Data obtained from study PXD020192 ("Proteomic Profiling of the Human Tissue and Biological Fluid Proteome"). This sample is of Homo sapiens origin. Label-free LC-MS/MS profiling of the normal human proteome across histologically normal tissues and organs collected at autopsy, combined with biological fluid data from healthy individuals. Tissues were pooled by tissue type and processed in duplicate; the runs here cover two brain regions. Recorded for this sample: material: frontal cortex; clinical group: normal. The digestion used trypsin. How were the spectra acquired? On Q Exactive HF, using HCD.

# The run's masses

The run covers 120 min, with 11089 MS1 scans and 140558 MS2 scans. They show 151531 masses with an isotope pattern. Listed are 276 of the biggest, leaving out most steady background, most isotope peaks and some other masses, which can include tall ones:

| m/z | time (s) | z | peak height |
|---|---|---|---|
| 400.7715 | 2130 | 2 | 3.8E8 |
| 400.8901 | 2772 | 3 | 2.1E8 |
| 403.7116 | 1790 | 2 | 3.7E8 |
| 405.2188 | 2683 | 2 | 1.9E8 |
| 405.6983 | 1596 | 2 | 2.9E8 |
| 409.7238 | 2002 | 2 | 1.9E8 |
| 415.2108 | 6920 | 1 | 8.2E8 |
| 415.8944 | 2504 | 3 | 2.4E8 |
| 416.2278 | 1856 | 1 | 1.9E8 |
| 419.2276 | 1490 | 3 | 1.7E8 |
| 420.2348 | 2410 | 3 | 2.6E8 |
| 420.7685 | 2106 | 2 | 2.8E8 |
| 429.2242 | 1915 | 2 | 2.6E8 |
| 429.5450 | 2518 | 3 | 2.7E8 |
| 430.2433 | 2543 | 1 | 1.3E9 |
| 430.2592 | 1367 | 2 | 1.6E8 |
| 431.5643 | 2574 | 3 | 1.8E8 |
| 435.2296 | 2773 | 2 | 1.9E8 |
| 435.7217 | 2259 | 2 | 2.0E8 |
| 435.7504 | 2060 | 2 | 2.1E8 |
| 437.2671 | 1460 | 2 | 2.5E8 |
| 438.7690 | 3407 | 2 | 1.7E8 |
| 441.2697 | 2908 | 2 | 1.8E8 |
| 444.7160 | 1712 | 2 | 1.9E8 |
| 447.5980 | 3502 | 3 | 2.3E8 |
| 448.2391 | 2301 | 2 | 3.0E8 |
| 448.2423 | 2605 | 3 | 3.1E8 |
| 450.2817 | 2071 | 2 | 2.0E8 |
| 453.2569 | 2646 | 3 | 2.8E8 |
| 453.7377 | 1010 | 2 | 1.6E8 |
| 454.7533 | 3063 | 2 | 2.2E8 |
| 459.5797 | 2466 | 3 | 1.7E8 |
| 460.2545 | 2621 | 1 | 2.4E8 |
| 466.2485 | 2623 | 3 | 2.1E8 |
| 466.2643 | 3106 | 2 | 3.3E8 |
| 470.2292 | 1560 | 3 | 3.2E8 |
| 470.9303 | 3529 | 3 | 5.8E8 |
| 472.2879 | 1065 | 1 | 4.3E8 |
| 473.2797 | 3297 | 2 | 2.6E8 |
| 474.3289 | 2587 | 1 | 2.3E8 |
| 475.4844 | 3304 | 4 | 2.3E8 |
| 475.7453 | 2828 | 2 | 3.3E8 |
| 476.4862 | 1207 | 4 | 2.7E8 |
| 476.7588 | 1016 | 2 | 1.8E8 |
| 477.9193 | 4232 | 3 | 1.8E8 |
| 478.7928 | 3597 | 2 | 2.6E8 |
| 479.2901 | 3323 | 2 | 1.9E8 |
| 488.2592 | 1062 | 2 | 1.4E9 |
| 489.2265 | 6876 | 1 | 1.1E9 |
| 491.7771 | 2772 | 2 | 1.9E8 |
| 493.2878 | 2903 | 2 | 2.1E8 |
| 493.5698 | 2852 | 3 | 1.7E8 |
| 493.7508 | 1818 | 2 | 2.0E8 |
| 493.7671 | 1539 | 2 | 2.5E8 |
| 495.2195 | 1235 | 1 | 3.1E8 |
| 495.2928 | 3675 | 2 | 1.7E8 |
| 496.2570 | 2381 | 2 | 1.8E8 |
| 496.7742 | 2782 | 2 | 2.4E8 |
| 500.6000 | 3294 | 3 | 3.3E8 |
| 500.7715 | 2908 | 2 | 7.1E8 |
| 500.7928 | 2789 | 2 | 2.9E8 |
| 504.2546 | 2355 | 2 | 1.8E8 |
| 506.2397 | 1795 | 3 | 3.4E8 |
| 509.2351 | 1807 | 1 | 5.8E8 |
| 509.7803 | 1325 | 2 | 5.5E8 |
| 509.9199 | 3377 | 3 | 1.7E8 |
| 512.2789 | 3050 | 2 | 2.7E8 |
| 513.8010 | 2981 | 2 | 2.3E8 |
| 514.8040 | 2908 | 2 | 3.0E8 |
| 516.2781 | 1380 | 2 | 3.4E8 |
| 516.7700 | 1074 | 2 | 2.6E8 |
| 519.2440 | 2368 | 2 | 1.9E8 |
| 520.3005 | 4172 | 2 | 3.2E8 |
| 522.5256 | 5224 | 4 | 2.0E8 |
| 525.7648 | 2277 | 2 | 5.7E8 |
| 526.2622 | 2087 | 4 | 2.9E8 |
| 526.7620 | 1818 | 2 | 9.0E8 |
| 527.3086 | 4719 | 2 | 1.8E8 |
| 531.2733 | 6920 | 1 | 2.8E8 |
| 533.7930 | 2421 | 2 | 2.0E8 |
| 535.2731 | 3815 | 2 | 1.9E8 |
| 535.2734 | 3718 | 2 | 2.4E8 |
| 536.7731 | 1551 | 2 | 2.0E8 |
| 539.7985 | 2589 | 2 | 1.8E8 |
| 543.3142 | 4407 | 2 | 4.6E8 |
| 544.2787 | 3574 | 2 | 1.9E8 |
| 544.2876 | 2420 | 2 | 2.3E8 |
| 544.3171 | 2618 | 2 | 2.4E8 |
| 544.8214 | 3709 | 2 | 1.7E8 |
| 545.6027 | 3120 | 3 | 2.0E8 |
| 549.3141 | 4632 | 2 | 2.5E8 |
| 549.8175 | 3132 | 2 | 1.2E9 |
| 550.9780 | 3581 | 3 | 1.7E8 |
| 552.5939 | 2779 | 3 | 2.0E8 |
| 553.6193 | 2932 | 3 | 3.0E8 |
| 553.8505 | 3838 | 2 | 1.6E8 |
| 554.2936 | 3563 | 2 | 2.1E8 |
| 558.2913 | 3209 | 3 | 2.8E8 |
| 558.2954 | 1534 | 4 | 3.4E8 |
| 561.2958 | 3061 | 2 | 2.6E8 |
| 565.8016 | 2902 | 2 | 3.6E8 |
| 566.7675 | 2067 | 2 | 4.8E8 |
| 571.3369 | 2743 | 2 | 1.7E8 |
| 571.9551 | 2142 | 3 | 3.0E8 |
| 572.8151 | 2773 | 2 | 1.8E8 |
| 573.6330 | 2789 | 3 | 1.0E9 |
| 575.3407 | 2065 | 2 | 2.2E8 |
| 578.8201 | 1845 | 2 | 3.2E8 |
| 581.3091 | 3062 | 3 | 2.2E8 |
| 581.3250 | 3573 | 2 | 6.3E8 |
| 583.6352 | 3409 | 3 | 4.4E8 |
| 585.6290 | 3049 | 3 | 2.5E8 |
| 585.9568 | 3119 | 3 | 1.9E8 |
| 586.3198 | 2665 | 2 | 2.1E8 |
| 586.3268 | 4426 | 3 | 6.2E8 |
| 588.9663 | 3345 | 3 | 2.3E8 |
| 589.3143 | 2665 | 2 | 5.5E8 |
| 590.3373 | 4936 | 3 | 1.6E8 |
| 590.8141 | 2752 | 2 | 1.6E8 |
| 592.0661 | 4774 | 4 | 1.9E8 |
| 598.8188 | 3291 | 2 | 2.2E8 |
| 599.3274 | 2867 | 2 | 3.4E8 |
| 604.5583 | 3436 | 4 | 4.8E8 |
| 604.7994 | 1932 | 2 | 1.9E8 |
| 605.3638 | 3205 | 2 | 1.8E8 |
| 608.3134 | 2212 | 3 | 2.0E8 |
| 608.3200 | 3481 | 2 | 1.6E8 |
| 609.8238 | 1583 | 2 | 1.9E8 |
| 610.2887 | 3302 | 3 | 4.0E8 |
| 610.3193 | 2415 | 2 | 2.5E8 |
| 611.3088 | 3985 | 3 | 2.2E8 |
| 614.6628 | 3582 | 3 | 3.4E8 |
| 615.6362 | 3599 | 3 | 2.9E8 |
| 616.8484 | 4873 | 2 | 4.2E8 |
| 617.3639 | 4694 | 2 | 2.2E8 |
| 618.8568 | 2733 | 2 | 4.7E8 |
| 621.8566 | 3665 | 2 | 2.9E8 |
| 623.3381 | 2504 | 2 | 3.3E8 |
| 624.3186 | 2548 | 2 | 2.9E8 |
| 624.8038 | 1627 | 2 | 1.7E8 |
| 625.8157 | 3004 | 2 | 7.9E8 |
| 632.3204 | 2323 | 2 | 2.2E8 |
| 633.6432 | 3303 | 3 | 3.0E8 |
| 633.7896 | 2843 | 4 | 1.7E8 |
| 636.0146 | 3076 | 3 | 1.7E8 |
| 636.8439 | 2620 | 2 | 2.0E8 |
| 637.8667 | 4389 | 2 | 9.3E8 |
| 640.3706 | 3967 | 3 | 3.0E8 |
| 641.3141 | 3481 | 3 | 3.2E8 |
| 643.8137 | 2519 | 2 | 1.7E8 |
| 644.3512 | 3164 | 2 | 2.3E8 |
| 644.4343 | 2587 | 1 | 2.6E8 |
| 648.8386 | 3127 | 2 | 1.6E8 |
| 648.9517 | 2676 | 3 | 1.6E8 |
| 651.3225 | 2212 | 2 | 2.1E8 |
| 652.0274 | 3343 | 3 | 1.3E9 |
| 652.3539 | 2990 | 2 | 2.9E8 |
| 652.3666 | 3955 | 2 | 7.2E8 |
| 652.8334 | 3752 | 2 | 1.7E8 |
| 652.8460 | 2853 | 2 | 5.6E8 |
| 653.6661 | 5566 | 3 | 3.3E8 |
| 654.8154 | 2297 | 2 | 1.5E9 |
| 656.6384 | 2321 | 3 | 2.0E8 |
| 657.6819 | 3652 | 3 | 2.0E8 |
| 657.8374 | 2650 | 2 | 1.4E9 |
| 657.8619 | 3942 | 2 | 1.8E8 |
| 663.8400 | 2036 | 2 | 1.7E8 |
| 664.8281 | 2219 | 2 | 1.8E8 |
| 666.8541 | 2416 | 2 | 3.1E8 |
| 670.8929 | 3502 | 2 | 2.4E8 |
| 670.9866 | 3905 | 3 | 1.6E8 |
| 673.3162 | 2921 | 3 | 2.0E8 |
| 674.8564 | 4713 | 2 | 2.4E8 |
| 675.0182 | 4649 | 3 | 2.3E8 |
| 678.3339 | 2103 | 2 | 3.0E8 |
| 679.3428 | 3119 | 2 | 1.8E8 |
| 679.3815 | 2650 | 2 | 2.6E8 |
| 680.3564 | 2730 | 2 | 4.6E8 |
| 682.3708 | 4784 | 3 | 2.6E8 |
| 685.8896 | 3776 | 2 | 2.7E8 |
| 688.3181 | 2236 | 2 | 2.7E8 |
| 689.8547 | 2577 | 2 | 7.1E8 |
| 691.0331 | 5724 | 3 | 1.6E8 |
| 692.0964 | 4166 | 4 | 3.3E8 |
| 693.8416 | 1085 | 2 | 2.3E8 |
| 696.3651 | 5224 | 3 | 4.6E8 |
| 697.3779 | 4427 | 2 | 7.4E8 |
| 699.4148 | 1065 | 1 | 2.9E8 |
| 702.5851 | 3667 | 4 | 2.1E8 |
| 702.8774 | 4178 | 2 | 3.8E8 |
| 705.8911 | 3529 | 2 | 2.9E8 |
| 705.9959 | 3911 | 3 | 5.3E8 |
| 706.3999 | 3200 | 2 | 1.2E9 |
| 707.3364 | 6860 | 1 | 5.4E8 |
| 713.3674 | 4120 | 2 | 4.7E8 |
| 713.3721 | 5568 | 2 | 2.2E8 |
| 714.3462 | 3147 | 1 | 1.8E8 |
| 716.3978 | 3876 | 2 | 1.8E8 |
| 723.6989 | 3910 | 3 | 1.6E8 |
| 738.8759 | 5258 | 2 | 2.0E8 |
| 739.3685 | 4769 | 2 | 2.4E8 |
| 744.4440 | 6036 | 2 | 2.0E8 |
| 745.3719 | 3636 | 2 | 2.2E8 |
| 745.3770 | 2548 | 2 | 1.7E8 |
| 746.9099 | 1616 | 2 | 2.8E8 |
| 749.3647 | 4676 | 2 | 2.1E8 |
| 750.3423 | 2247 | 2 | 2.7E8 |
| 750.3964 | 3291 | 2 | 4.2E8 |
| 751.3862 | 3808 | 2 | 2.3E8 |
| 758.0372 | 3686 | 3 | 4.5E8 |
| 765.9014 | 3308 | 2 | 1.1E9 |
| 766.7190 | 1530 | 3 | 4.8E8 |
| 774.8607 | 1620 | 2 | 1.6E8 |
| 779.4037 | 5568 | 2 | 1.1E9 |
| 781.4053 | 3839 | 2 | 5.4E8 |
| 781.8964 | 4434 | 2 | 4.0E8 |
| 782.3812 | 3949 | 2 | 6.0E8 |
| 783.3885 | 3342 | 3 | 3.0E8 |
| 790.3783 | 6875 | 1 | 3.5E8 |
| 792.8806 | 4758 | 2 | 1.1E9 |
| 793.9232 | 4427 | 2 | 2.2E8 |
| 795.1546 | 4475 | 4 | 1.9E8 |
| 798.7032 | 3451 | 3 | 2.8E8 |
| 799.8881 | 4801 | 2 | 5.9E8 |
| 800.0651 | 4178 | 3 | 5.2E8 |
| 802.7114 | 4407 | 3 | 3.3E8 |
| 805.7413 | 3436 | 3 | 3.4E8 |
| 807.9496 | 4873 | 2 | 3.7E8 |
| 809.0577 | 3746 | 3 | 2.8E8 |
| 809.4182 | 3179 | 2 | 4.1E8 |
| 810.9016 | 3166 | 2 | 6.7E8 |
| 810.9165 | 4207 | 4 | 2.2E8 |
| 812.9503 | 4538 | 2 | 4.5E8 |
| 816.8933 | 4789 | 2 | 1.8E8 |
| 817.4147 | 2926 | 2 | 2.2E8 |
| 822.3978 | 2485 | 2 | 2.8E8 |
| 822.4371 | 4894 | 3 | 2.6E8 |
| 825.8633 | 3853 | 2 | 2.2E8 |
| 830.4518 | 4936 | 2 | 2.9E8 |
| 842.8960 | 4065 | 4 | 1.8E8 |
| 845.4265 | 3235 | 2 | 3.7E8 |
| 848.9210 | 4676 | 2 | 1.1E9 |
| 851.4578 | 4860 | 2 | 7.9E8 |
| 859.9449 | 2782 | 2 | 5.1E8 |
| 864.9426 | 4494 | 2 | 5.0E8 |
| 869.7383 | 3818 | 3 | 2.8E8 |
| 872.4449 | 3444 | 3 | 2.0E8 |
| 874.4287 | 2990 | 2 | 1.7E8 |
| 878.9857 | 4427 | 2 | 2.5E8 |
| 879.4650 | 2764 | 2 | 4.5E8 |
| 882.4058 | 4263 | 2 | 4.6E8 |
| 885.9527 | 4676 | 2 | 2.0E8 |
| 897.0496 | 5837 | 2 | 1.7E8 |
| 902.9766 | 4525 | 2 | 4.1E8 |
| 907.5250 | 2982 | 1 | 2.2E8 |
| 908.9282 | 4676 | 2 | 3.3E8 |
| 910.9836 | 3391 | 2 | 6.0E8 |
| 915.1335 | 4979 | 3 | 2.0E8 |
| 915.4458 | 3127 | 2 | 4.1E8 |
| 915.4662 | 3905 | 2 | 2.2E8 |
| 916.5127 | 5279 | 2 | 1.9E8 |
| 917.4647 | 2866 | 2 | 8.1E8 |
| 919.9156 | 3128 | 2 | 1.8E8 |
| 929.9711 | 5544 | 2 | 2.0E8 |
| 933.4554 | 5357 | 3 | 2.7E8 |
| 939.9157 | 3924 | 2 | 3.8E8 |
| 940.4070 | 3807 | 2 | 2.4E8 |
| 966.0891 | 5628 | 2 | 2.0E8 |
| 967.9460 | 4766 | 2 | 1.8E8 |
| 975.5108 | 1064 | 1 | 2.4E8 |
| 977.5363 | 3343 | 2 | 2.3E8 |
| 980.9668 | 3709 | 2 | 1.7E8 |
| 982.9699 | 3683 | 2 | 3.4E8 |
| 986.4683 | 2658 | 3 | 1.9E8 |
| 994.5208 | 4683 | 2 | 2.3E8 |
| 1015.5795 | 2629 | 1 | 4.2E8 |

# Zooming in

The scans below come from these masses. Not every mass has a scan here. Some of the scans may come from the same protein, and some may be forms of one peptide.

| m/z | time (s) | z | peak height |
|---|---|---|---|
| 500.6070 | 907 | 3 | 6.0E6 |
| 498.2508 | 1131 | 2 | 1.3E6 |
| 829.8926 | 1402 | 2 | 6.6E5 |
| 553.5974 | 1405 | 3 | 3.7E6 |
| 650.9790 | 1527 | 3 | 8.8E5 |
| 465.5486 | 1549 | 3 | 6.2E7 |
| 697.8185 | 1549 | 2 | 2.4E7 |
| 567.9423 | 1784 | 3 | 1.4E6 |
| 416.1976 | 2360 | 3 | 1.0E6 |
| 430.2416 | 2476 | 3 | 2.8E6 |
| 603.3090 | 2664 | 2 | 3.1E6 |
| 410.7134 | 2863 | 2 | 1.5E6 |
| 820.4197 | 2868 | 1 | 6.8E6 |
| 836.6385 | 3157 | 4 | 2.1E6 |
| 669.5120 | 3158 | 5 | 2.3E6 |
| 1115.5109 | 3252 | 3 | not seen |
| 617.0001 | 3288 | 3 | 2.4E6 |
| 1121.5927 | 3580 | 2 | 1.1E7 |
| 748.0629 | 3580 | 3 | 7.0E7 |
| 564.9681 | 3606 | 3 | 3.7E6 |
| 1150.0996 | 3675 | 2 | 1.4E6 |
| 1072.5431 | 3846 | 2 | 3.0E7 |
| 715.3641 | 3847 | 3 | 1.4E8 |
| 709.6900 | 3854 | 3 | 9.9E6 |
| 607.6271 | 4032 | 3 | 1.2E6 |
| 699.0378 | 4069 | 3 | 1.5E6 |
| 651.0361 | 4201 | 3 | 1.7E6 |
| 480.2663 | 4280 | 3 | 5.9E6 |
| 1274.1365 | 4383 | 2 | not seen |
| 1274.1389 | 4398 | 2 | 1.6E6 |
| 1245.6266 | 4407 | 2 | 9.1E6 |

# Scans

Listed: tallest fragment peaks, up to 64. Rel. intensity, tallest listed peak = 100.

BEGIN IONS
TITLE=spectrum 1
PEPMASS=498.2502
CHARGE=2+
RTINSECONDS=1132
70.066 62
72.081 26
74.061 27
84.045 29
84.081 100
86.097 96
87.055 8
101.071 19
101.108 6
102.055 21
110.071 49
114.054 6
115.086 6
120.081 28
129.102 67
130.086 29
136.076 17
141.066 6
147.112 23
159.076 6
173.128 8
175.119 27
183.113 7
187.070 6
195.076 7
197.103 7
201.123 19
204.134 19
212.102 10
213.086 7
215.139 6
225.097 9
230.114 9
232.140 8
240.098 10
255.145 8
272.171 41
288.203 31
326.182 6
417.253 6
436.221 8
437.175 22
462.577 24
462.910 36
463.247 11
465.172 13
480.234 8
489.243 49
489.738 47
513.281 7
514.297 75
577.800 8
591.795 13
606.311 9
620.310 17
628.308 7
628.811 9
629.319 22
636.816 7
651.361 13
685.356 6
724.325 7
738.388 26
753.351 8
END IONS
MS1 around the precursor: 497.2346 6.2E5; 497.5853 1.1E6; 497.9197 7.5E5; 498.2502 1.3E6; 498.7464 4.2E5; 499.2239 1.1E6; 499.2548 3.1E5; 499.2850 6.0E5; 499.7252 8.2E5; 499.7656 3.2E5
Peak annotations: 175.119: y1 | 288.203: y2 | 514.297: y4 | 651.361: y5 | 326.182: y5++ | 738.388: y6 | 240.098: b2-H2O | 465.172: b4-NH3 | 101.071: a1 | 230.114: a2 | 489.243: precursor-H2O++ | 489.738: precursor-NH3++ | 197.103: int(SH-CO) | 225.097: int(SH) | 70.066: imm. P | 84.045: imm. E-H2O | 86.097: imm. L/I | 102.055: imm. E | 110.071: imm. H
Peptide: QESHPELR
Confidence: confident
Protein: Sideroflexin-1 (SFXN1, Q9H9B4)

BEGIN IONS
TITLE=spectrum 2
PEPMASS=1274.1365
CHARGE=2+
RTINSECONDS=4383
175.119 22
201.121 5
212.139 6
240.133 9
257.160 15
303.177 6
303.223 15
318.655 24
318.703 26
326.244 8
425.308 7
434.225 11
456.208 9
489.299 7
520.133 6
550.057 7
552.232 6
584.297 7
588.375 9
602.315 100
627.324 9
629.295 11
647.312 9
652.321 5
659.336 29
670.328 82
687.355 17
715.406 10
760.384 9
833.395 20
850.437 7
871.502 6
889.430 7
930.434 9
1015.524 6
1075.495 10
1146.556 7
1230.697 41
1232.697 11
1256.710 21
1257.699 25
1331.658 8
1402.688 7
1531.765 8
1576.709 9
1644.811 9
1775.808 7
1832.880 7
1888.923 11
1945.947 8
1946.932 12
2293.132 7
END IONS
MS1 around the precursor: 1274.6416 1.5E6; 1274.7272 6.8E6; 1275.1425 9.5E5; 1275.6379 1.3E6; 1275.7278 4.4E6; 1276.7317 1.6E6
Peak annotations: 434.225: y4 | 602.315: y6 | 715.406: y7 | 1402.688: y13 | 1644.811: y15 | 257.160: b2 | 1331.658: b12 | 1832.880: b16 | 1945.947: b17 | 584.297: y6-H2O | 240.133: b2-NH3 | 629.295: b5-NH3 | 456.208: int(PAASE)
Peptide: (cam)-AKPYEGSILEADC(cam)DILIPAASEK
Confidence: unlikely
Protein: Glutamate dehydrogenase 1, mitochondrial (GLUD1, P00367), if the peptide is right

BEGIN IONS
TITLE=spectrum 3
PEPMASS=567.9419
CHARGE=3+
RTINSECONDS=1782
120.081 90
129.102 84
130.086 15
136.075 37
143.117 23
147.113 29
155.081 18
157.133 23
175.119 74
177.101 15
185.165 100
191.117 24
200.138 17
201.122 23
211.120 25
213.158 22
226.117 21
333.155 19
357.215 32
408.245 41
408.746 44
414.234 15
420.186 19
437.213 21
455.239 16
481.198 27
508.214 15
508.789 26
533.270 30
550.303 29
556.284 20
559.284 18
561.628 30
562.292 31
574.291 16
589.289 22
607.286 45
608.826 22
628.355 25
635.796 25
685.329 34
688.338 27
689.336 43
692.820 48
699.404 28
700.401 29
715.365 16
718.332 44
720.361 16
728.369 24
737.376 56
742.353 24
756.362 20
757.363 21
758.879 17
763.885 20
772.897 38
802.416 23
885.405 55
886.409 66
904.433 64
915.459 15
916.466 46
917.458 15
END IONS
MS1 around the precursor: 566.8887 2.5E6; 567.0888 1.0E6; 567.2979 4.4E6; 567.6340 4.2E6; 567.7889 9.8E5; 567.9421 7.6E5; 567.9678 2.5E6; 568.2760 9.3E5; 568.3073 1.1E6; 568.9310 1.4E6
Peak annotations: 175.119: y1 | 589.289: y5 | 718.332: y6 | 904.433: y8 | 213.158: b2 | 885.405: b9 | 886.409: y8-H2O | 185.165: a2
Peptide: LVGGPM(cam)DASVEEEGVR
Confidence: unlikely
Competing matches: (cam)-LVGGPMDASVEEEGVR - unlikely
Protein: Cystatin-C (CST3, P01034), if the peptide is right

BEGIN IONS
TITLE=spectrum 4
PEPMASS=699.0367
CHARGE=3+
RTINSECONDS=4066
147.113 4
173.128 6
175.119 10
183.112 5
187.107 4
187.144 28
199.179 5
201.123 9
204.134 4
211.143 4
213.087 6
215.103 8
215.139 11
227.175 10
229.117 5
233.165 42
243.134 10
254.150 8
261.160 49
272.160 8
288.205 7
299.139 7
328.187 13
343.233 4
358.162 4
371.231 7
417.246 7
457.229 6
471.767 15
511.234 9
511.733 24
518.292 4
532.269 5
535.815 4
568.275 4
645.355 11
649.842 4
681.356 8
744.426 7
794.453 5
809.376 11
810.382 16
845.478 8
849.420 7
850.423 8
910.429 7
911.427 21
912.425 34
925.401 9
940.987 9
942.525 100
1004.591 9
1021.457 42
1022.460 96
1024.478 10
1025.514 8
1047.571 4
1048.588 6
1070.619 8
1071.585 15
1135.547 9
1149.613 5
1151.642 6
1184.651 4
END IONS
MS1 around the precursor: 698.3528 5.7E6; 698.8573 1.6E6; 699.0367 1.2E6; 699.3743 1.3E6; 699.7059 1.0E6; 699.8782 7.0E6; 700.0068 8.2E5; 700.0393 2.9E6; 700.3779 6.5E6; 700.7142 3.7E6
Peak annotations: 147.113: y1 | 518.292: y5 | 681.356: y6 | 1151.642: y10 | 940.987: y16++ | 215.139: b2 | 187.144: a2
Peptide: TIEDEDLKFPLIYGEGKK
Confidence: probable
Protein: Protein phosphatase 1H (PPM1H, Q9ULR3)
Probably co-isolated: FLIPDYNDEIR (2+), giving 175.119: y1 | 261.160: b2 | 288.205: y2 | 417.246: y3 | 532.269: y4 | 809.376: y6 | 1021.457: y8

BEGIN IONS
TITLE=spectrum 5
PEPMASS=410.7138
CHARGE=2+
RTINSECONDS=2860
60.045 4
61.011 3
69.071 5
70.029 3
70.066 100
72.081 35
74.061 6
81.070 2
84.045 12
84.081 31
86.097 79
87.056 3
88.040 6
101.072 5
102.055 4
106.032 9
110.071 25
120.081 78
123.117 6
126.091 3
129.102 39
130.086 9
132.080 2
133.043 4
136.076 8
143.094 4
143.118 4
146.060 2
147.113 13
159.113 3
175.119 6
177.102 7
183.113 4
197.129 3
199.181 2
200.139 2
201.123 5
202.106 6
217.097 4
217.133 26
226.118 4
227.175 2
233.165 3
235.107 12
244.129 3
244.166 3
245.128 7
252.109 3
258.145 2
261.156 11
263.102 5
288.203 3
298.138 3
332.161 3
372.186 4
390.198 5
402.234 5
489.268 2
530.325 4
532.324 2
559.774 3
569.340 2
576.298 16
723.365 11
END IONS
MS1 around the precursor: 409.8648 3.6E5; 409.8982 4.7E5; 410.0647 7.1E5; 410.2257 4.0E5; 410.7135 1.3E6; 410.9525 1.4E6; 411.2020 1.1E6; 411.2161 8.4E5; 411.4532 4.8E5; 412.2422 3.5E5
Peak annotations: 147.113: y1 | 261.156: y2 | 390.198: y3 | 489.268: y4 | 576.298: y5 | 723.365: y6 | 245.128: b2 | 332.161: b3 | 129.102: y1-H2O | 130.086: y1-NH3 | 244.129: y2-NH3 | 372.186: y3-H2O | 217.133: a2 | 217.097: int(FS-H2O) | 235.107: int(FS) | 60.045: imm. S | 70.066: imm. P | 72.081: imm. V | 84.045: imm. E-H2O | 84.081: imm. K-NH3 | 87.056: imm. N | 102.055: imm. E | 120.081: imm. F
Peptide: PFSVENK
Confidence: confident
Protein: Cytochrome c oxidase subunit 7C, mitochondrial (COX7C, P15954)

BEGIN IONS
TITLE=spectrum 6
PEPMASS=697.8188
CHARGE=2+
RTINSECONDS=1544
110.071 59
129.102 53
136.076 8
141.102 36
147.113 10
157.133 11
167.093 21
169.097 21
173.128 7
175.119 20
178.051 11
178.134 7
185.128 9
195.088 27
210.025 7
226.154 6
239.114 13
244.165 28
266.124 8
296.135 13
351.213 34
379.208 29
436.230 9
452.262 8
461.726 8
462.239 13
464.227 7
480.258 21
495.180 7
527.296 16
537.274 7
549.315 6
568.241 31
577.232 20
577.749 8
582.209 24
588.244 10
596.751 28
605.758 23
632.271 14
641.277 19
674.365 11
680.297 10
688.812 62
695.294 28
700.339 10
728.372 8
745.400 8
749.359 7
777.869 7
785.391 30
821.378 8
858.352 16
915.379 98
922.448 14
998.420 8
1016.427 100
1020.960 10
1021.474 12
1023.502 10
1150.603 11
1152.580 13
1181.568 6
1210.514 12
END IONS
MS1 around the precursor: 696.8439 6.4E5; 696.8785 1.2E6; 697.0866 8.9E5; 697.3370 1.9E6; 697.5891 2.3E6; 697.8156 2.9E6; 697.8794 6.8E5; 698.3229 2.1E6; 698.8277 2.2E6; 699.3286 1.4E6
Peak annotations: 175.119: y1 | 495.180: y3 | 582.209: y4 | 695.294: y5 | 858.352: y6 | 915.379: y7 | 1016.427: y8 | 1210.514: y10 | 605.758: y10++ | 641.277: y11++ | 185.128: b2 | 379.208: b4 | 480.258: b5 | 537.274: b6 | 700.339: b7 | 998.420: y8-H2O | 568.241: y9-H2O++ | 596.751: y10-H2O++ | 632.271: y11-H2O++ | 157.133: a2 | 351.213: a4 | 452.262: a5 | 688.812: precursor-H2O++ | 167.093: int(GH-CO) | 195.088: int(GH) | 239.114: int(HT) | 266.124: int(AGH) | 296.135: int(GHT) | 110.071: imm. H | 136.076: imm. Y
Peptide: LAGHTGYLSC(cam)C(cam)R
Confidence: confident
Protein: Guanine nucleotide-binding protein G(I)/G(S)/G(T) subunit beta-1 (GNB1, P62873)

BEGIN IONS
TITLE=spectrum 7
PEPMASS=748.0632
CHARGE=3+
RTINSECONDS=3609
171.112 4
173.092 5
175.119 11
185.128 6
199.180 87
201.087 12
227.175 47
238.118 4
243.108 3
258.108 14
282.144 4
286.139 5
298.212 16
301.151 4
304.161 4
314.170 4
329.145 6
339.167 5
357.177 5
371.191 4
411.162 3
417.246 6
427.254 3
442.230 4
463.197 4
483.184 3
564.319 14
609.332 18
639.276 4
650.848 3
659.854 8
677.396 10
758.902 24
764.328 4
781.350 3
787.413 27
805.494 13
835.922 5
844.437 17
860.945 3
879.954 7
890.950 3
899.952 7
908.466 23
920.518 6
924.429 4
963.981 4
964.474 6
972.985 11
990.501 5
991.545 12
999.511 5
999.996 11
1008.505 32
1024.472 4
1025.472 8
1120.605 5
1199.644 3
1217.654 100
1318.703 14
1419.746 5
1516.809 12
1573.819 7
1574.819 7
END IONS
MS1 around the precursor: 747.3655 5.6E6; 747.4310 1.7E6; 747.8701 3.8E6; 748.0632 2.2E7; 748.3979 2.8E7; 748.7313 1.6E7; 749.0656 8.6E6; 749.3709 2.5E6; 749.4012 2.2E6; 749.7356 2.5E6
Peak annotations: 175.119: y1 | 304.161: y2 | 417.246: y3 | 564.319: y4 | 677.396: y5 | 805.494: y6 | 920.518: y7 | 1120.605: y9 | 1217.654: y10 | 609.332: y10++ | 1318.703: y11 | 659.854: y11++ | 1419.746: y12 | 1516.809: y13 | 758.902: y13++ | 1573.819: y14 | 787.413: y14++ | 844.437: y15++ | 879.954: y16++ | 908.466: y17++ | 972.985: y18++ | 1008.505: y19++ | 227.175: b2 | 298.212: b3 | 427.254: b4 | 1199.644: y10-H2O | 650.848: y11-H2O++ | 835.922: y15-NH3++ | 899.952: y17-NH3++ | 963.981: y18-H2O++ | 964.474: y18-NH3++ | 999.996: y19-NH3++ | 199.180: a2 | 173.092: int(AE-CO) | 185.128: int(IA) | 201.087: int(AE) | 243.108: int(GAN) | 258.108: int(AEG) | 314.170: int(IAE) | 329.145: int(AEGA) | 357.177: int(GPTT) | 371.191: int(IAEG) | 1574.819: y14 M+1
Peptide: IIAEGANGPTTPEADKIFLER
Confidence: confident
Protein: Glutamate dehydrogenase 1, mitochondrial (GLUD1, P00367) (or a close relative)

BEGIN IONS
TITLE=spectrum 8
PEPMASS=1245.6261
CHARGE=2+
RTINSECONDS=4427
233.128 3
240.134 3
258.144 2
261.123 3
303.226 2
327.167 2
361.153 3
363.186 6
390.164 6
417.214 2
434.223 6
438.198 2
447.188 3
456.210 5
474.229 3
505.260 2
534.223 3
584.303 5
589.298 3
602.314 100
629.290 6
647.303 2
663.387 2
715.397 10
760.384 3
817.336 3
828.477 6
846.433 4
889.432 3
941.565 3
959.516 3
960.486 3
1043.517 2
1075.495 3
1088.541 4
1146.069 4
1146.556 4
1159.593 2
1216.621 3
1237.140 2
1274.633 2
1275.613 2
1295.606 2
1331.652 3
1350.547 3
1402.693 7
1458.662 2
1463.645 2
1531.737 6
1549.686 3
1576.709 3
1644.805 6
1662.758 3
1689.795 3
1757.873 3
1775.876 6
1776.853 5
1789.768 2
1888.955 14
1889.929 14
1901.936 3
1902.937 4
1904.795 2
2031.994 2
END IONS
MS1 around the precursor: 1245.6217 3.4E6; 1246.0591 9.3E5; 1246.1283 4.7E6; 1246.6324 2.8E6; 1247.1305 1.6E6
Peak annotations: 363.186: y3 | 434.223: y4 | 505.260: y5 | 602.314: y6 | 715.397: y7 | 828.477: y8 | 941.565: y9 | 1216.621: y11 | 1331.652: y12 | 1402.693: y13 | 1531.737: y14 | 1644.805: y15 | 1757.873: y16 | 1901.936: y18 | 1146.069: y21++ | 589.298: b5 | 846.433: b8 | 959.516: b9 | 1088.541: b10 | 1159.593: b11 | 1274.633: b12 | 1549.686: b14 | 1662.758: b15 | 1775.876: b16 | 1888.955: b17 | 258.144: y2-H2O | 584.303: y6-H2O | 629.290: b6-NH3 | 233.128: int(PY-CO) | 240.134: int(PAA) | 261.123: int(PY) | 327.167: int(PAAS) | 390.164: int(PYE) | 447.188: int(PYEG) | 456.210: int(PAASE) | 647.303: int(PYEGSI) | 1902.937: y18 M+1
Peptide: AKPYEGSILEADC(cam)DILIPAASEK
Confidence: confident
Protein: Glutamate dehydrogenase 1, mitochondrial (GLUD1, P00367)

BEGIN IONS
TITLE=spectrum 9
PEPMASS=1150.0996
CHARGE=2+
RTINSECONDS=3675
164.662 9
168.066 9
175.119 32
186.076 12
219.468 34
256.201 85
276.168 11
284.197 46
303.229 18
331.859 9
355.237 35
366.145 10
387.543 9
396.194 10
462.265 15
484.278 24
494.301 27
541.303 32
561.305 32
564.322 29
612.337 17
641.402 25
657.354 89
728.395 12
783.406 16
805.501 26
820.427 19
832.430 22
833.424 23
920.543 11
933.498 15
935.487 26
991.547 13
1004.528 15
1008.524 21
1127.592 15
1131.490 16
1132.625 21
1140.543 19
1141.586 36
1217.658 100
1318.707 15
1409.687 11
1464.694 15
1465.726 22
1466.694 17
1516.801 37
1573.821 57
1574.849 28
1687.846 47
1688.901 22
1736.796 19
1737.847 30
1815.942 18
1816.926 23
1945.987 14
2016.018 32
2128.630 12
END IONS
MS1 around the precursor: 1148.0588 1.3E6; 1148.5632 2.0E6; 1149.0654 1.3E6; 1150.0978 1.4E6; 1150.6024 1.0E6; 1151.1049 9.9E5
Against scan 7, this peptide measures about 57.02 Da heavier. Shared peaks include that scan's y1, y4, y6, y10, y11, y13, y14 and y19++. Shifted by that mass: that scan's b2 to 284.197, b3 to 355.237, b4 to 484.278.
Peak annotations: 175.119: y1 | 564.322: y4 | 805.501: y6 | 991.547: y8 | 1217.658: y10 | 1318.707: y11 | 1516.801: y13 | 1573.821: y14 | 1687.846: y15 | 1815.942: y17 | 2016.018: y19 | 1008.524: y19++ | 284.197: b2 | 355.237: b3 | 484.278: b4 | 541.303: b5 | 612.337: b6 | 783.406: b8 | 256.201: a2 | 1141.586: precursor-NH3++
Peptide: (cam)-IIAEGANGPTTPEADKIFLER
Confidence: likely
Protein: Glutamate dehydrogenase 1, mitochondrial (GLUD1, P00367) (or a close relative), if the peptide is right

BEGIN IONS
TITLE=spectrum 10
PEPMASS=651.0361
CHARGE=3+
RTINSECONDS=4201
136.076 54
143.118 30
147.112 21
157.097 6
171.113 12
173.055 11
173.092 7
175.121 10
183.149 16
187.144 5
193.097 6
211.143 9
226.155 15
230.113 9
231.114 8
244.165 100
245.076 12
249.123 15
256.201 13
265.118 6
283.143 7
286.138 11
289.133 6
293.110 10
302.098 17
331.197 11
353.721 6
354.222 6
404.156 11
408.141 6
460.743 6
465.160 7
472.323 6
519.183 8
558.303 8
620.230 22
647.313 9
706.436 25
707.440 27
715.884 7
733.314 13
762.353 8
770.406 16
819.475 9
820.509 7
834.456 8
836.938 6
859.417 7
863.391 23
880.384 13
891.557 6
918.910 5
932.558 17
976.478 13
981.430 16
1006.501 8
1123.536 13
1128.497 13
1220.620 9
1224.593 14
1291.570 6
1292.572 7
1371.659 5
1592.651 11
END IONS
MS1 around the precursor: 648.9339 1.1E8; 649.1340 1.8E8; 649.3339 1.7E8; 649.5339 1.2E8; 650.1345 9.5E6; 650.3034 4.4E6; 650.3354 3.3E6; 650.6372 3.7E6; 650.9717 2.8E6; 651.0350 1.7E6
Peak annotations: 175.121: y1 | 819.475: y7 | 932.558: y8 | 770.406: y13++ | 834.456: y14++ | 171.113: b1 | 460.743: b7++ | 558.303: b9-NH3++ | 143.118: a1 | 256.201: a2
Peptide: (cam)-IIKPC(cam)NHVLSLSFPIR
Confidence: unlikely
Protein: Glutamate dehydrogenase 1, mitochondrial (GLUD1, P00367) (or a close relative), if the peptide is right

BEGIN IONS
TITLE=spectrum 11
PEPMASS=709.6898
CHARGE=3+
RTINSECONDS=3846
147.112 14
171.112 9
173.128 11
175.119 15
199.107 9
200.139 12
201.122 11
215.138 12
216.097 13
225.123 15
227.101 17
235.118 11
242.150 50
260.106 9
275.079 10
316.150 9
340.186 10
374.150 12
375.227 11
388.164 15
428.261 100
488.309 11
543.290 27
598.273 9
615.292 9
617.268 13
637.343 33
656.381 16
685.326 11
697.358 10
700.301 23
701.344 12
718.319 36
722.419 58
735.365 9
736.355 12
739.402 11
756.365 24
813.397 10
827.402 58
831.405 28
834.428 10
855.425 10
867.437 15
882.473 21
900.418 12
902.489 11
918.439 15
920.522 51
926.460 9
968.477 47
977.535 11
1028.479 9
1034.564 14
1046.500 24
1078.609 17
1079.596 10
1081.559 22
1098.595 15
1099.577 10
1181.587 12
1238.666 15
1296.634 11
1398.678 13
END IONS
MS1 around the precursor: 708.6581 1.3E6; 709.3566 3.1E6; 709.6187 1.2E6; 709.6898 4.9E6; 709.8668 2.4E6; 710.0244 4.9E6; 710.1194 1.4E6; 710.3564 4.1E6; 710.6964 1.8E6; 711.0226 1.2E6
Peak annotations: 175.119: y1 | 428.261: y4 | 543.290: y5 | 656.381: y6 | 867.437: y8 | 968.477: y9 | 1081.559: y10 | 1296.634: y12 | 200.139: b2 | 617.268: b6 | 718.319: b7 | 831.405: b8 | 918.439: b9 | 1046.500: b10 | 736.355: b14++ | 735.365: y7-H2O | 700.301: b7-H2O | 813.397: b8-H2O | 900.418: b9-H2O | 1028.479: b10-H2O
Peptide: KAC(cam)ADATLSQITNN(-nh3)IDPVGR
Confidence: possible
Competing matches: KAC(cam)ADATLSQITN(-nh3)NIDPVGR - unlikely
Protein: Guanine nucleotide-binding protein G(I)/G(S)/G(T) subunit beta-1 (GNB1, P62873), if the peptide is right

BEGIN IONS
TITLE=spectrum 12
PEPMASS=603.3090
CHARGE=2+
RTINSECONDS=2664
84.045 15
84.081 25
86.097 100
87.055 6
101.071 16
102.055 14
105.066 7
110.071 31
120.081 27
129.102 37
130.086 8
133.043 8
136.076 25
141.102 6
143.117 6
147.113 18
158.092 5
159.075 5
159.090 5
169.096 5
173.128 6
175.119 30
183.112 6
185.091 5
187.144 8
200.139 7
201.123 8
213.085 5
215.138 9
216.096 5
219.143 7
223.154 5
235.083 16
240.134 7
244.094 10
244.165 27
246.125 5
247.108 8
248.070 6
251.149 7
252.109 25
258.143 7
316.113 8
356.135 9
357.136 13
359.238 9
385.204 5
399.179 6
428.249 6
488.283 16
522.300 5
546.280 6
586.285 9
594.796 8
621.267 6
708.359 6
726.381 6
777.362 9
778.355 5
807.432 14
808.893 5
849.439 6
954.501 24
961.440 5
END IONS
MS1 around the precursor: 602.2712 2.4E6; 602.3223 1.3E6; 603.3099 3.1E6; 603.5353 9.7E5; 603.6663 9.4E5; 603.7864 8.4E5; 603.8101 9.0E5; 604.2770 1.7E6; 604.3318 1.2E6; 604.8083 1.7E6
Peak annotations: 175.119: y1 | 708.359: y5 | 807.432: y6 | 954.501: y7 | 546.280: y8++ | 252.109: b2 | 399.179: b3 | 158.092: y1-NH3 | 235.083: b2-NH3 | 87.055: a1 | 594.796: precursor-NH3++ | 84.045: imm. E-H2O | 84.081: imm. K-NH3 | 102.055: imm. E | 110.071: imm. H | 120.081: imm. F
Peptide: NHFVEEFKR
Confidence: confident
Protein: Heat shock 70 kDa protein 1A (HSPA1A, P0DMV8)

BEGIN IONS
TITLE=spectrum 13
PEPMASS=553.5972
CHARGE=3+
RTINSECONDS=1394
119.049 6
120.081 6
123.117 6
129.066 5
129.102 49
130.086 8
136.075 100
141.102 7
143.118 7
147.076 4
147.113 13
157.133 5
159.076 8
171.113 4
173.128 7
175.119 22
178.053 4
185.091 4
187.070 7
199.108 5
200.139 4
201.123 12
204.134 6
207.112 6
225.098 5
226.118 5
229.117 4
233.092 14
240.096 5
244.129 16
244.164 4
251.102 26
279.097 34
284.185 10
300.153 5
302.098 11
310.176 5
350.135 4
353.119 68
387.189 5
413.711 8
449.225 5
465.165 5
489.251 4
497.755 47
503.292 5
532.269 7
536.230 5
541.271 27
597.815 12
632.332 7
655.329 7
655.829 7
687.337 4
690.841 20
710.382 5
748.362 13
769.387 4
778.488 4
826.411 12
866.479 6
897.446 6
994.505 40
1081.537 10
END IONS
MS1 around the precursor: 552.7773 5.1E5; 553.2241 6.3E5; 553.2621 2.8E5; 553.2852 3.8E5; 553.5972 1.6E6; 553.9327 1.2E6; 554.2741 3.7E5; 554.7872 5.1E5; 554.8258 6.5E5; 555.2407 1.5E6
Peak annotations: 175.119: y1 | 503.292: y4 | 632.332: y5 | 769.387: y6 | 826.411: y7 | 413.711: y7++ | 897.446: y8 | 449.225: y8++ | 994.505: y9 | 497.755: y9++ | 1081.537: y10 | 541.271: y10++ | 597.815: y11++ | 655.329: y12++ | 690.841: y13++ | 748.362: y14++ | 279.097: b2 | 350.135: b3 | 465.165: b4 | 489.251: y9-NH3++ | 532.269: y10-H2O++ | 251.102: a2 | 129.066: int(AG) | 159.076: int(DA-CO) | 173.128: int(LS-CO) | 185.091: int(SP) | 187.070: int(DA) | 200.139: int(AK) | 201.123: int(LS) | 226.118: int(PAG) | 229.117: int(DL) | 300.153: int(ADL) | 302.098: int(DAD) | 387.189: int(ADLS) | 136.075: imm. Y | 655.829: y12++ M+1
Peptide: YDADLSPAGHEEAKR
Confidence: confident
Protein: Phosphoglycerate mutase 1 (PGAM1, P18669) (or a close relative)

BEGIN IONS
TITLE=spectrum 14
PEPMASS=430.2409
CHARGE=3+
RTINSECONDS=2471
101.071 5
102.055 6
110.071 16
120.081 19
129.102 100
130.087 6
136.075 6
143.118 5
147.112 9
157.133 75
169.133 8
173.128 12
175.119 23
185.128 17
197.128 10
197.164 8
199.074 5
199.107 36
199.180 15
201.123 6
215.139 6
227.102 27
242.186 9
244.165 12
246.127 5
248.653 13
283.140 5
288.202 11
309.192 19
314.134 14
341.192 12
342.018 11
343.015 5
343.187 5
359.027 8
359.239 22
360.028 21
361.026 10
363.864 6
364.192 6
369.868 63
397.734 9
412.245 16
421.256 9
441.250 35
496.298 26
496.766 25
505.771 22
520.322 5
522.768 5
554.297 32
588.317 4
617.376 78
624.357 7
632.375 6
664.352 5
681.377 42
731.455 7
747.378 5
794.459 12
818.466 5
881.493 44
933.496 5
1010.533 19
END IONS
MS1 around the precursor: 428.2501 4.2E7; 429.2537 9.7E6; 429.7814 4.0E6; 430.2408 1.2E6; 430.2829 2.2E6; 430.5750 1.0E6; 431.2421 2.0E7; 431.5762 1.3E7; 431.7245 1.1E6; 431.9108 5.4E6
Peak annotations: 147.112: y1 | 632.375: y5 | 731.455: y6 | 818.466: y7 | 933.496: y8 | 588.317: y10++ | 129.102: y1-H2O | 130.087: y1-NH3 | 522.768: y9-H2O++ | 199.180: a2 | 102.055: imm. E
Peptide: LLEDSVSRLEK
Confidence: probable
Protein: Paralemmin-1 (PALM, O75781)

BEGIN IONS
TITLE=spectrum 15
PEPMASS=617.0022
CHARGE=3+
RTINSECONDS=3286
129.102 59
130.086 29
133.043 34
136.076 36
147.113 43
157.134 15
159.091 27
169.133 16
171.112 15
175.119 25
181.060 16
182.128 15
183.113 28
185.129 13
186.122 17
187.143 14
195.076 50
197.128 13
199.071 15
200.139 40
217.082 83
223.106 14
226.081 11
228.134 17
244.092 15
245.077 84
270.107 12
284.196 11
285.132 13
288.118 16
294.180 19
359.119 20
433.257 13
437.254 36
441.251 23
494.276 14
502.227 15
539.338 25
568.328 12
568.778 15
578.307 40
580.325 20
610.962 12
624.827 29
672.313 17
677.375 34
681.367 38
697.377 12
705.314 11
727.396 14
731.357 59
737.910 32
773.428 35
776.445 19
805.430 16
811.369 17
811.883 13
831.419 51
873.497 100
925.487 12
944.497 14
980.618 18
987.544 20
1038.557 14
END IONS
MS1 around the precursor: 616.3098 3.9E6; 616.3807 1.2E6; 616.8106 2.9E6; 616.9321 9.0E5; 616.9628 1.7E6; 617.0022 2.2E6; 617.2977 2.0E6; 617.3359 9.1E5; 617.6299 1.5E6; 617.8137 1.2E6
Peak annotations: 175.119: y1 | 568.328: y4 | 925.487: y7 | 1038.557: y8 | 697.377: y11++ | 737.910: y12-H2O++
Peptide: IDQVNQLLELDHQKR
Confidence: probable
Protein: COP9 signalosome complex subunit 2 (COPS2, P61201)

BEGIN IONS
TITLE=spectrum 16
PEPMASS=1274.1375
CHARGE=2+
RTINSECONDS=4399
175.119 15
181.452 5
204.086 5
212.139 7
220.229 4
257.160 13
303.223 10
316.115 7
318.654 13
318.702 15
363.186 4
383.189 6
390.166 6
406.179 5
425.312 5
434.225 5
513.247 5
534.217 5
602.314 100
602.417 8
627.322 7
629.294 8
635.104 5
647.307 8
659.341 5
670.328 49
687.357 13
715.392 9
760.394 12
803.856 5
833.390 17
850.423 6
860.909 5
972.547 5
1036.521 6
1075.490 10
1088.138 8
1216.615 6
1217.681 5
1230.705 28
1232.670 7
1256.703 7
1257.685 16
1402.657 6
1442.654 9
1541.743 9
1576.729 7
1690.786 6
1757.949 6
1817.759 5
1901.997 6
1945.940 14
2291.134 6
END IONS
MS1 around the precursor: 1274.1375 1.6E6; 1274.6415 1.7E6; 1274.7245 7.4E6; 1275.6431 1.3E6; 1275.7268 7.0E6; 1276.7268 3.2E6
Peak annotations: 363.186: y3 | 434.225: y4 | 602.314: y6 | 715.392: y7 | 2291.134: y21 | 257.160: b2 | 1216.615: b11 | 803.856: b14++ | 1945.940: b17 | 629.294: b5-NH3 | 316.115: int(EAD) | 390.166: int(PYE) | 534.217: int(PYEGS)
Peptide: (cam)-AKPYEGSILEADC(cam)DILIPAASEK
Confidence: unlikely
Protein: Glutamate dehydrogenase 1, mitochondrial (GLUD1, P00367), if the peptide is right

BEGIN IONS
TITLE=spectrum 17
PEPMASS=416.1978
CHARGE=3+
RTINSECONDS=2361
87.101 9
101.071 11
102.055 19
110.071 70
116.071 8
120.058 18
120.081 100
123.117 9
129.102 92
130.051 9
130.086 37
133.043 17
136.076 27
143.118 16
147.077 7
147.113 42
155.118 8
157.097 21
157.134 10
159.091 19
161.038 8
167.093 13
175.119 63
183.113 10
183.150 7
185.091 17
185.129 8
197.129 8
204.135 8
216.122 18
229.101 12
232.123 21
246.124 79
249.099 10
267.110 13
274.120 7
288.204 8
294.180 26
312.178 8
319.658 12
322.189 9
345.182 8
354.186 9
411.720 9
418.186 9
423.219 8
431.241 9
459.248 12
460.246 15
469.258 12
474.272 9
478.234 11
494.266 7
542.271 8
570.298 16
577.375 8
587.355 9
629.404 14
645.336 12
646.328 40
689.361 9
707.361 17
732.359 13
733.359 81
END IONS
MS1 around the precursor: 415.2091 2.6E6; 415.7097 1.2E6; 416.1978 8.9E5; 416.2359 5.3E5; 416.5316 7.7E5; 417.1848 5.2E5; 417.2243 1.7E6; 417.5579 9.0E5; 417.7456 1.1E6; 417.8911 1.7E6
Peak annotations: 175.119: y1 | 322.189: y2 | 469.258: y3 | 570.298: y4 | 707.361: y5 | 354.186: y5++ | 274.120: b2 | 689.361: y5-H2O | 345.182: y5-H2O++ | 478.234: y7-H2O++ | 133.043: a1 | 246.124: a2 | 102.055: imm. E | 110.071: imm. H | 120.081: imm. F
Peptide: C(cam)IEHHTFFR
Confidence: confident
Protein: Band 4.1-like protein 1 (EPB41L1, Q9H4G0)

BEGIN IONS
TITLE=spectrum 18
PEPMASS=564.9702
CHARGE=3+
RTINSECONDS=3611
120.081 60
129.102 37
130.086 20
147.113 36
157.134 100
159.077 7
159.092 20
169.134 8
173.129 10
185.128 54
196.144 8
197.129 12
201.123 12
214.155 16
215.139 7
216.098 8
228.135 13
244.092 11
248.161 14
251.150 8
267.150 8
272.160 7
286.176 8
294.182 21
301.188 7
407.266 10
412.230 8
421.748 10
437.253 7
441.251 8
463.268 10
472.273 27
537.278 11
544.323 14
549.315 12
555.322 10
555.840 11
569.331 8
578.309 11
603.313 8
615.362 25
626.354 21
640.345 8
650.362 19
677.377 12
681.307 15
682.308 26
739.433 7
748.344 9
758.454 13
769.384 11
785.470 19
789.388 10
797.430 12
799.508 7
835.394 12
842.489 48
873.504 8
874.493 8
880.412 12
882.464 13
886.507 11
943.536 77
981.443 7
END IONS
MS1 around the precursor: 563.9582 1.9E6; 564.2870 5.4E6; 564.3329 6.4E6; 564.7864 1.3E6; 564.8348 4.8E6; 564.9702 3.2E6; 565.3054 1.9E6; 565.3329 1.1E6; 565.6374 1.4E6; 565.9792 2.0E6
Relative to scan 15, this peptide measures about 156.10 Da lighter. Shifted by that mass: that scan's y4 to 412.230 (y3 here), y7 to 769.384 (y6 here), y8 to 882.464 (y7 here).
Peak annotations: 147.113: y1 | 412.230: y3 | 640.345: y5 | 769.384: y6 | 882.464: y7 | 129.102: y1-H2O | 130.086: y1-NH3 | 201.123: a2
Peptide: IDQVNQLLELDHQK
Confidence: probable
Protein: COP9 signalosome complex subunit 2 (COPS2, P61201)
Probably co-isolated: ALTGGIAHLFK (2+), giving 185.128: b2 | 286.176: b3 | 294.182: y2 | 407.266: y3 | 544.323: y4 | 615.362: y5 | 785.470: y7 | 842.489: y8 | 943.536: y9

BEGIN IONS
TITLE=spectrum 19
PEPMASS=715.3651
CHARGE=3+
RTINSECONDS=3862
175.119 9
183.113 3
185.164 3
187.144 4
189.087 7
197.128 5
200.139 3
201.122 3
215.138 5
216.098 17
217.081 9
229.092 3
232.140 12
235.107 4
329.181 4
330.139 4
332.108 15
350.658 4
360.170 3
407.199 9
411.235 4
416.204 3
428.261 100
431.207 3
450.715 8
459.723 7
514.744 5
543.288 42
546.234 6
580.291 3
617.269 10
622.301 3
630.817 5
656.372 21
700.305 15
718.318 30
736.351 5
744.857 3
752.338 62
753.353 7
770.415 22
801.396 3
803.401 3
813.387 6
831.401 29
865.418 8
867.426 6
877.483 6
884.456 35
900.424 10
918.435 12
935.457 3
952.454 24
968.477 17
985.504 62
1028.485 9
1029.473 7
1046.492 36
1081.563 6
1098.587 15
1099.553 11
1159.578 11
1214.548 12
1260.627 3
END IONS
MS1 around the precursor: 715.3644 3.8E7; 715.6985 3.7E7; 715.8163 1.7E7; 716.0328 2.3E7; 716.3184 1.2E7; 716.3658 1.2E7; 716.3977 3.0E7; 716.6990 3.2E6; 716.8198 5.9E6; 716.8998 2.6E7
Peak annotations: 175.119: y1 | 232.140: y2 | 428.261: y4 | 543.288: y5 | 656.372: y6 | 770.415: y7 | 884.456: y8 | 985.504: y9 | 1098.587: y10 | 200.139: b2 | 360.170: b3 | 431.207: b4 | 546.234: b5 | 617.269: b6 | 718.318: b7 | 831.401: b8 | 416.204: b8++ | 918.435: b9 | 459.723: b9++ | 1046.492: b10 | 1159.578: b11 | 580.291: b11++ | 1260.627: b12 | 630.817: b12++ | 744.857: b14++ | 801.396: b15++ | 411.235: y4-NH3 | 867.426: y8-NH3 | 968.477: y9-NH3 | 1081.563: y10-NH3 | 183.113: b2-NH3 | 700.305: b7-H2O | 350.658: b7-H2O++ | 813.387: b8-H2O | 407.199: b8-H2O++ | 900.424: b9-H2O | 450.715: b9-H2O++ | 1028.485: b10-H2O | 1029.473: b10-NH3 | 514.744: b10-H2O++ | 622.301: b12-NH3++ | 736.351: b14-NH3++ | 187.144: int(TL-CO) | 197.128: int(PV) | 201.122: int(LS) | 215.138: int(TL) | 216.098: int(SQ) | 229.092: int(NN) | 329.181: int(LSQ) | 330.139: int(TNN)
Peptide: KAC(cam)ADATLSQITNNIDPVGR
Confidence: confident
Protein: Guanine nucleotide-binding protein G(I)/G(S)/G(T) subunit beta-1 (GNB1, P62873)

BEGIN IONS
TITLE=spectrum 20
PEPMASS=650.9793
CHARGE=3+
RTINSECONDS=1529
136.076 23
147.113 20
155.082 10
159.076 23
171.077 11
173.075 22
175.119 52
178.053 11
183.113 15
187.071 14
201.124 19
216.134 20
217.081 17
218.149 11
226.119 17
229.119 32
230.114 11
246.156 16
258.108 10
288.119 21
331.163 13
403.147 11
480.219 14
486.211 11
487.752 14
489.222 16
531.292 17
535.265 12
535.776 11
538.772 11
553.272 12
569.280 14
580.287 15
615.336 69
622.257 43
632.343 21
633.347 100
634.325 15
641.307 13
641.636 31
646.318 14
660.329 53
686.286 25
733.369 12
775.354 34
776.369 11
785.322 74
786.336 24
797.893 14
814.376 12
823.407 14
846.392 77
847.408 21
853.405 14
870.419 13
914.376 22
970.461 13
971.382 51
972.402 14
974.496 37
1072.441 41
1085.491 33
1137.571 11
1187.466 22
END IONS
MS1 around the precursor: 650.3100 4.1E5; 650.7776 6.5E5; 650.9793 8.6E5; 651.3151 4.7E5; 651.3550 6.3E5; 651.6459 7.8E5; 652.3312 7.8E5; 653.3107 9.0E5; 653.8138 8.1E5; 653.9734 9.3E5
Peak annotations: 175.119: y1 | 531.292: y4 | 646.318: y5 | 775.354: y6 | 846.392: y7 | 974.496: y8 | 487.752: y8++ | 1137.571: y9 | 569.280: y9++ | 733.369: y12++ | 486.211: b4 | 686.286: b6 | 814.376: b7 | 489.222: b8++ | 553.272: b9++ | 183.113: b2-CH4SO | 480.219: b8-H2O++ | 580.287: b10-NH3++ | 136.076: imm. Y
Peptide: M(ox)VQE(-h2o)AEKYKAEDEVQR
Confidence: possible
Protein: Heat shock 70 kDa protein 1A (HSPA1A, P0DMV8), if the peptide is right

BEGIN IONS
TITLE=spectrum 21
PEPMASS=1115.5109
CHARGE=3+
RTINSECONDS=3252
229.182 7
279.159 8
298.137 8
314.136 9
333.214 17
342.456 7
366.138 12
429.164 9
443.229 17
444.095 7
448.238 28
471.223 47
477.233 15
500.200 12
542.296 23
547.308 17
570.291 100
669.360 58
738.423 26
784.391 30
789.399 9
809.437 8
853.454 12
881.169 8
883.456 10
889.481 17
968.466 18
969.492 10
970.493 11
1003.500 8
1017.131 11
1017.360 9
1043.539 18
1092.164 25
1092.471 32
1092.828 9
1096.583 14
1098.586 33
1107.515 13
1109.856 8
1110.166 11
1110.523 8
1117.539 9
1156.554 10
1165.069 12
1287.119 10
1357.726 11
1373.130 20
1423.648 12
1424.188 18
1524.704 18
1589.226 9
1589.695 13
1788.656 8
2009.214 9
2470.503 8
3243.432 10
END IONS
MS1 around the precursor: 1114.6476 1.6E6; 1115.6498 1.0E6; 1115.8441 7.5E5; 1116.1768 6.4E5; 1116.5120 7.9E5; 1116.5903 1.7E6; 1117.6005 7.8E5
Peak annotations: 738.423: y6 | 853.454: y7 | 968.466: y8 | 1096.583: y9 | 298.137: b3 | 500.200: b5 | 1017.360: b10 | 1788.656: b16 | 970.493: y16-NH3++ | 1109.856: precursor-NH3+++
Peptide: APESDTGDEDQDQERDTVFLKDN(deam)HLAIER
Confidence: probable
Protein: Band 4.1-like protein 1 (EPB41L1, Q9H4G0)

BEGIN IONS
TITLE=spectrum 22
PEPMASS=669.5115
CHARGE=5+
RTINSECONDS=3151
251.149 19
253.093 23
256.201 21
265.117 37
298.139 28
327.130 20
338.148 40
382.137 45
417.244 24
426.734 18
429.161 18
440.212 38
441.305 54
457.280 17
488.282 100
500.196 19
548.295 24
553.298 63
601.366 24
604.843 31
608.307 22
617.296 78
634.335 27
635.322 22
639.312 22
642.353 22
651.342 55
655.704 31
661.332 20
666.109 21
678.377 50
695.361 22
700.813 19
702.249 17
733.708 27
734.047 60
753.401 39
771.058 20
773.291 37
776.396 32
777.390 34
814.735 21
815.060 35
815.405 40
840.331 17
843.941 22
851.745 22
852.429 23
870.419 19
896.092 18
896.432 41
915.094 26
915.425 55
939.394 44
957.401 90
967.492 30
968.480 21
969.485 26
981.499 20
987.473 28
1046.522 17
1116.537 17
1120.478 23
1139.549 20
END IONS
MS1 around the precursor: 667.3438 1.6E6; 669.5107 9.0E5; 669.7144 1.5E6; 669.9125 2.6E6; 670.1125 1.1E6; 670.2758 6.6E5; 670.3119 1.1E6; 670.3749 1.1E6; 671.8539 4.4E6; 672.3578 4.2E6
Against scan 21, this peptide measures about 0.99 Da lighter. Recurring here: that scan's b3 and b5. Moved by the same mass: that scan's y8 to 967.492.
Peak annotations: 417.244: y3 | 488.282: y4 | 601.366: y5 | 426.734: y7++ | 967.492: y8 | 548.295: y9++ | 604.843: y10++ | 678.377: y11++ | 695.361: y17+++ | 733.708: y18+++ | 776.396: y19+++ | 814.735: y20+++ | 896.092: y22+++ | 915.094: y23+++ | 298.139: b3 | 500.196: b5 | 773.291: b8 | 666.109: precursor-NH3^5 | 429.161: int(PESD) | 734.047: y18+++ M+1 | 896.432: y22+++ M+1 | 915.425: y23+++ M+1
Peptide: APESDTGDEDQDQERDTVFLKDNHLAIER
Confidence: confident
Protein: Band 4.1-like protein 1 (EPB41L1, Q9H4G0)

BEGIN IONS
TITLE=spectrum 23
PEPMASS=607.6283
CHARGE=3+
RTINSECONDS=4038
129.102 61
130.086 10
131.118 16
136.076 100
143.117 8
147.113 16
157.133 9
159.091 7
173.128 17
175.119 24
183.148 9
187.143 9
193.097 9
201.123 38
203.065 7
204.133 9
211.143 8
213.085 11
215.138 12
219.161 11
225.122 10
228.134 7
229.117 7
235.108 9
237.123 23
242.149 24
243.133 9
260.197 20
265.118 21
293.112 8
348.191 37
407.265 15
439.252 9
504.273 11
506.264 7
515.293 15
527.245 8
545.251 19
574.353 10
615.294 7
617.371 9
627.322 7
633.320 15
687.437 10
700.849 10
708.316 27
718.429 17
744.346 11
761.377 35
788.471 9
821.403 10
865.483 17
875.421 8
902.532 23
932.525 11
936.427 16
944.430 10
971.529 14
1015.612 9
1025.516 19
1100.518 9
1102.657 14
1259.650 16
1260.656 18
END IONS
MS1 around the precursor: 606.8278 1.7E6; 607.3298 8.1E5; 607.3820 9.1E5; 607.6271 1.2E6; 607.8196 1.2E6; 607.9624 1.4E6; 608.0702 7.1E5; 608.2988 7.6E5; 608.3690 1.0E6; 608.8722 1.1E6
Peak annotations: 175.119: y1 | 617.371: y5 | 718.429: y6 | 865.483: y7 | 1025.516: y8 | 627.322: y10++ | 700.849: y11++ | 875.421: y14++ | 136.076: imm. Y
Peptide: AGYEFDIC(cam)FTSVQKR
Confidence: probable
Protein: Phosphoglycerate mutase 1 (PGAM1, P18669)

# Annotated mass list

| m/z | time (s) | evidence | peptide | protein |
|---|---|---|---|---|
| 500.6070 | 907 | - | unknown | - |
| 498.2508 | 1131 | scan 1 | QESHPELR | SFXN1 |
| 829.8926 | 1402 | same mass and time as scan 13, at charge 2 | YDADLSPAGHEEAKR | PGAM1 (or a close relative) |
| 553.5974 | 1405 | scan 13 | YDADLSPAGHEEAKR | PGAM1 (or a close relative) |
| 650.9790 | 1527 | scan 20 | M(ox)VQE(-h2o)AEKYKAEDEVQR (uncertain) | HSPA1A, if the peptide is right |
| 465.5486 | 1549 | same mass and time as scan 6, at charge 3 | LAGHTGYLSC(cam)C(cam)R | GNB1 |
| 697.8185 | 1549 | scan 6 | LAGHTGYLSC(cam)C(cam)R | GNB1 |
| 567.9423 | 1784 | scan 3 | LVGGPM(cam)DASVEEEGVR (only a guess) | CST3, if the peptide is right |
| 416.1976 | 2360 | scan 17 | C(cam)IEHHTFFR | EPB41L1 |
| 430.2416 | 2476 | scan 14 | LLEDSVSRLEK | PALM |
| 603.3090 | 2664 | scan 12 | NHFVEEFKR | HSPA1A |
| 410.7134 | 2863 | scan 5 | PFSVENK | COX7C |
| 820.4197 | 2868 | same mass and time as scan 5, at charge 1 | PFSVENK | COX7C |
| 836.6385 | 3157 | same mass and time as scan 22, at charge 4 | APESDTGDEDQDQERDTVFLKDNHLAIER | EPB41L1 |
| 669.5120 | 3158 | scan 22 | APESDTGDEDQDQERDTVFLKDNHLAIER | EPB41L1 |
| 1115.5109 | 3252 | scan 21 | APESDTGDEDQDQERDTVFLKDN(deam)HLAIER | EPB41L1 |
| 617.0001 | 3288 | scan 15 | IDQVNQLLELDHQKR | COPS2 |
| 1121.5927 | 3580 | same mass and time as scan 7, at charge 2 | IIAEGANGPTTPEADKIFLER | GLUD1 (or a close relative) |
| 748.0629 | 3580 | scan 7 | IIAEGANGPTTPEADKIFLER | GLUD1 (or a close relative) |
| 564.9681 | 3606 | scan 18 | IDQVNQLLELDHQK | COPS2 |
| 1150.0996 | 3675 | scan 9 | (cam)-IIAEGANGPTTPEADKIFLER (uncertain) | GLUD1 (or a close relative), if the peptide is right |
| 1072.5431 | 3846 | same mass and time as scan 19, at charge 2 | KAC(cam)ADATLSQITNNIDPVGR | GNB1 |
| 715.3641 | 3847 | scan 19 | KAC(cam)ADATLSQITNNIDPVGR | GNB1 |
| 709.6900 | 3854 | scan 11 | KAC(cam)ADATLSQITNN(-nh3)IDPVGR (only a guess) | GNB1, if the peptide is right |
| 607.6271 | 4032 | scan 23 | AGYEFDIC(cam)FTSVQKR | PGAM1 |
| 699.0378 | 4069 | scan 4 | TIEDEDLKFPLIYGEGKK | PPM1H |
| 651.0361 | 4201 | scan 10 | (cam)-IIKPC(cam)NHVLSLSFPIR (only a guess) | GLUD1 (or a close relative), if the peptide is right |
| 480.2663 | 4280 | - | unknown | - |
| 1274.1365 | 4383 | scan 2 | (cam)-AKPYEGSILEADC(cam)DILIPAASEK (only a guess) | GLUD1, if the peptide is right |
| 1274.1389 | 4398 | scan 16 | (cam)-AKPYEGSILEADC(cam)DILIPAASEK (only a guess) | GLUD1, if the peptide is right |
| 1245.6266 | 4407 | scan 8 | AKPYEGSILEADC(cam)DILIPAASEK | GLUD1 |

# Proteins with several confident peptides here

- Scans 6 and 19: 2 peptides of Guanine nucleotide-binding protein G(I)/G(S)/G(T) subunit beta-1 (GNB1, P62873). These scans cover residues 23-42 and 139-150 of its 340 residues. Scan 11 may belong here too.
- Scans 7 and 8: 2 peptides of Glutamate dehydrogenase 1, mitochondrial (GLUD1, P00367). These scans cover residues 364-386 and 400-420 of its 558 residues. 1 of the peptides could also come from a close relative. Scans 2, 9, 10 and 16 may belong here too.
- Scans 13 and 23: 2 peptides of Phosphoglycerate mutase 1 (PGAM1, P18669). These scans cover residues 26-40 and 48-62 of its 254 residues. 1 of the peptides could also come from a close relative.
- Scans 15 and 18: 2 peptides of COP9 signalosome complex subunit 2 (COPS2, P61201). These scans cover residues 402-416 of its 443 residues.
- Scans 17, 21 and 22: 2 peptides of Band 4.1-like protein 1 (EPB41L1, Q9H4G0). These scans cover residues 367-375 and 575-603 of its 881 residues.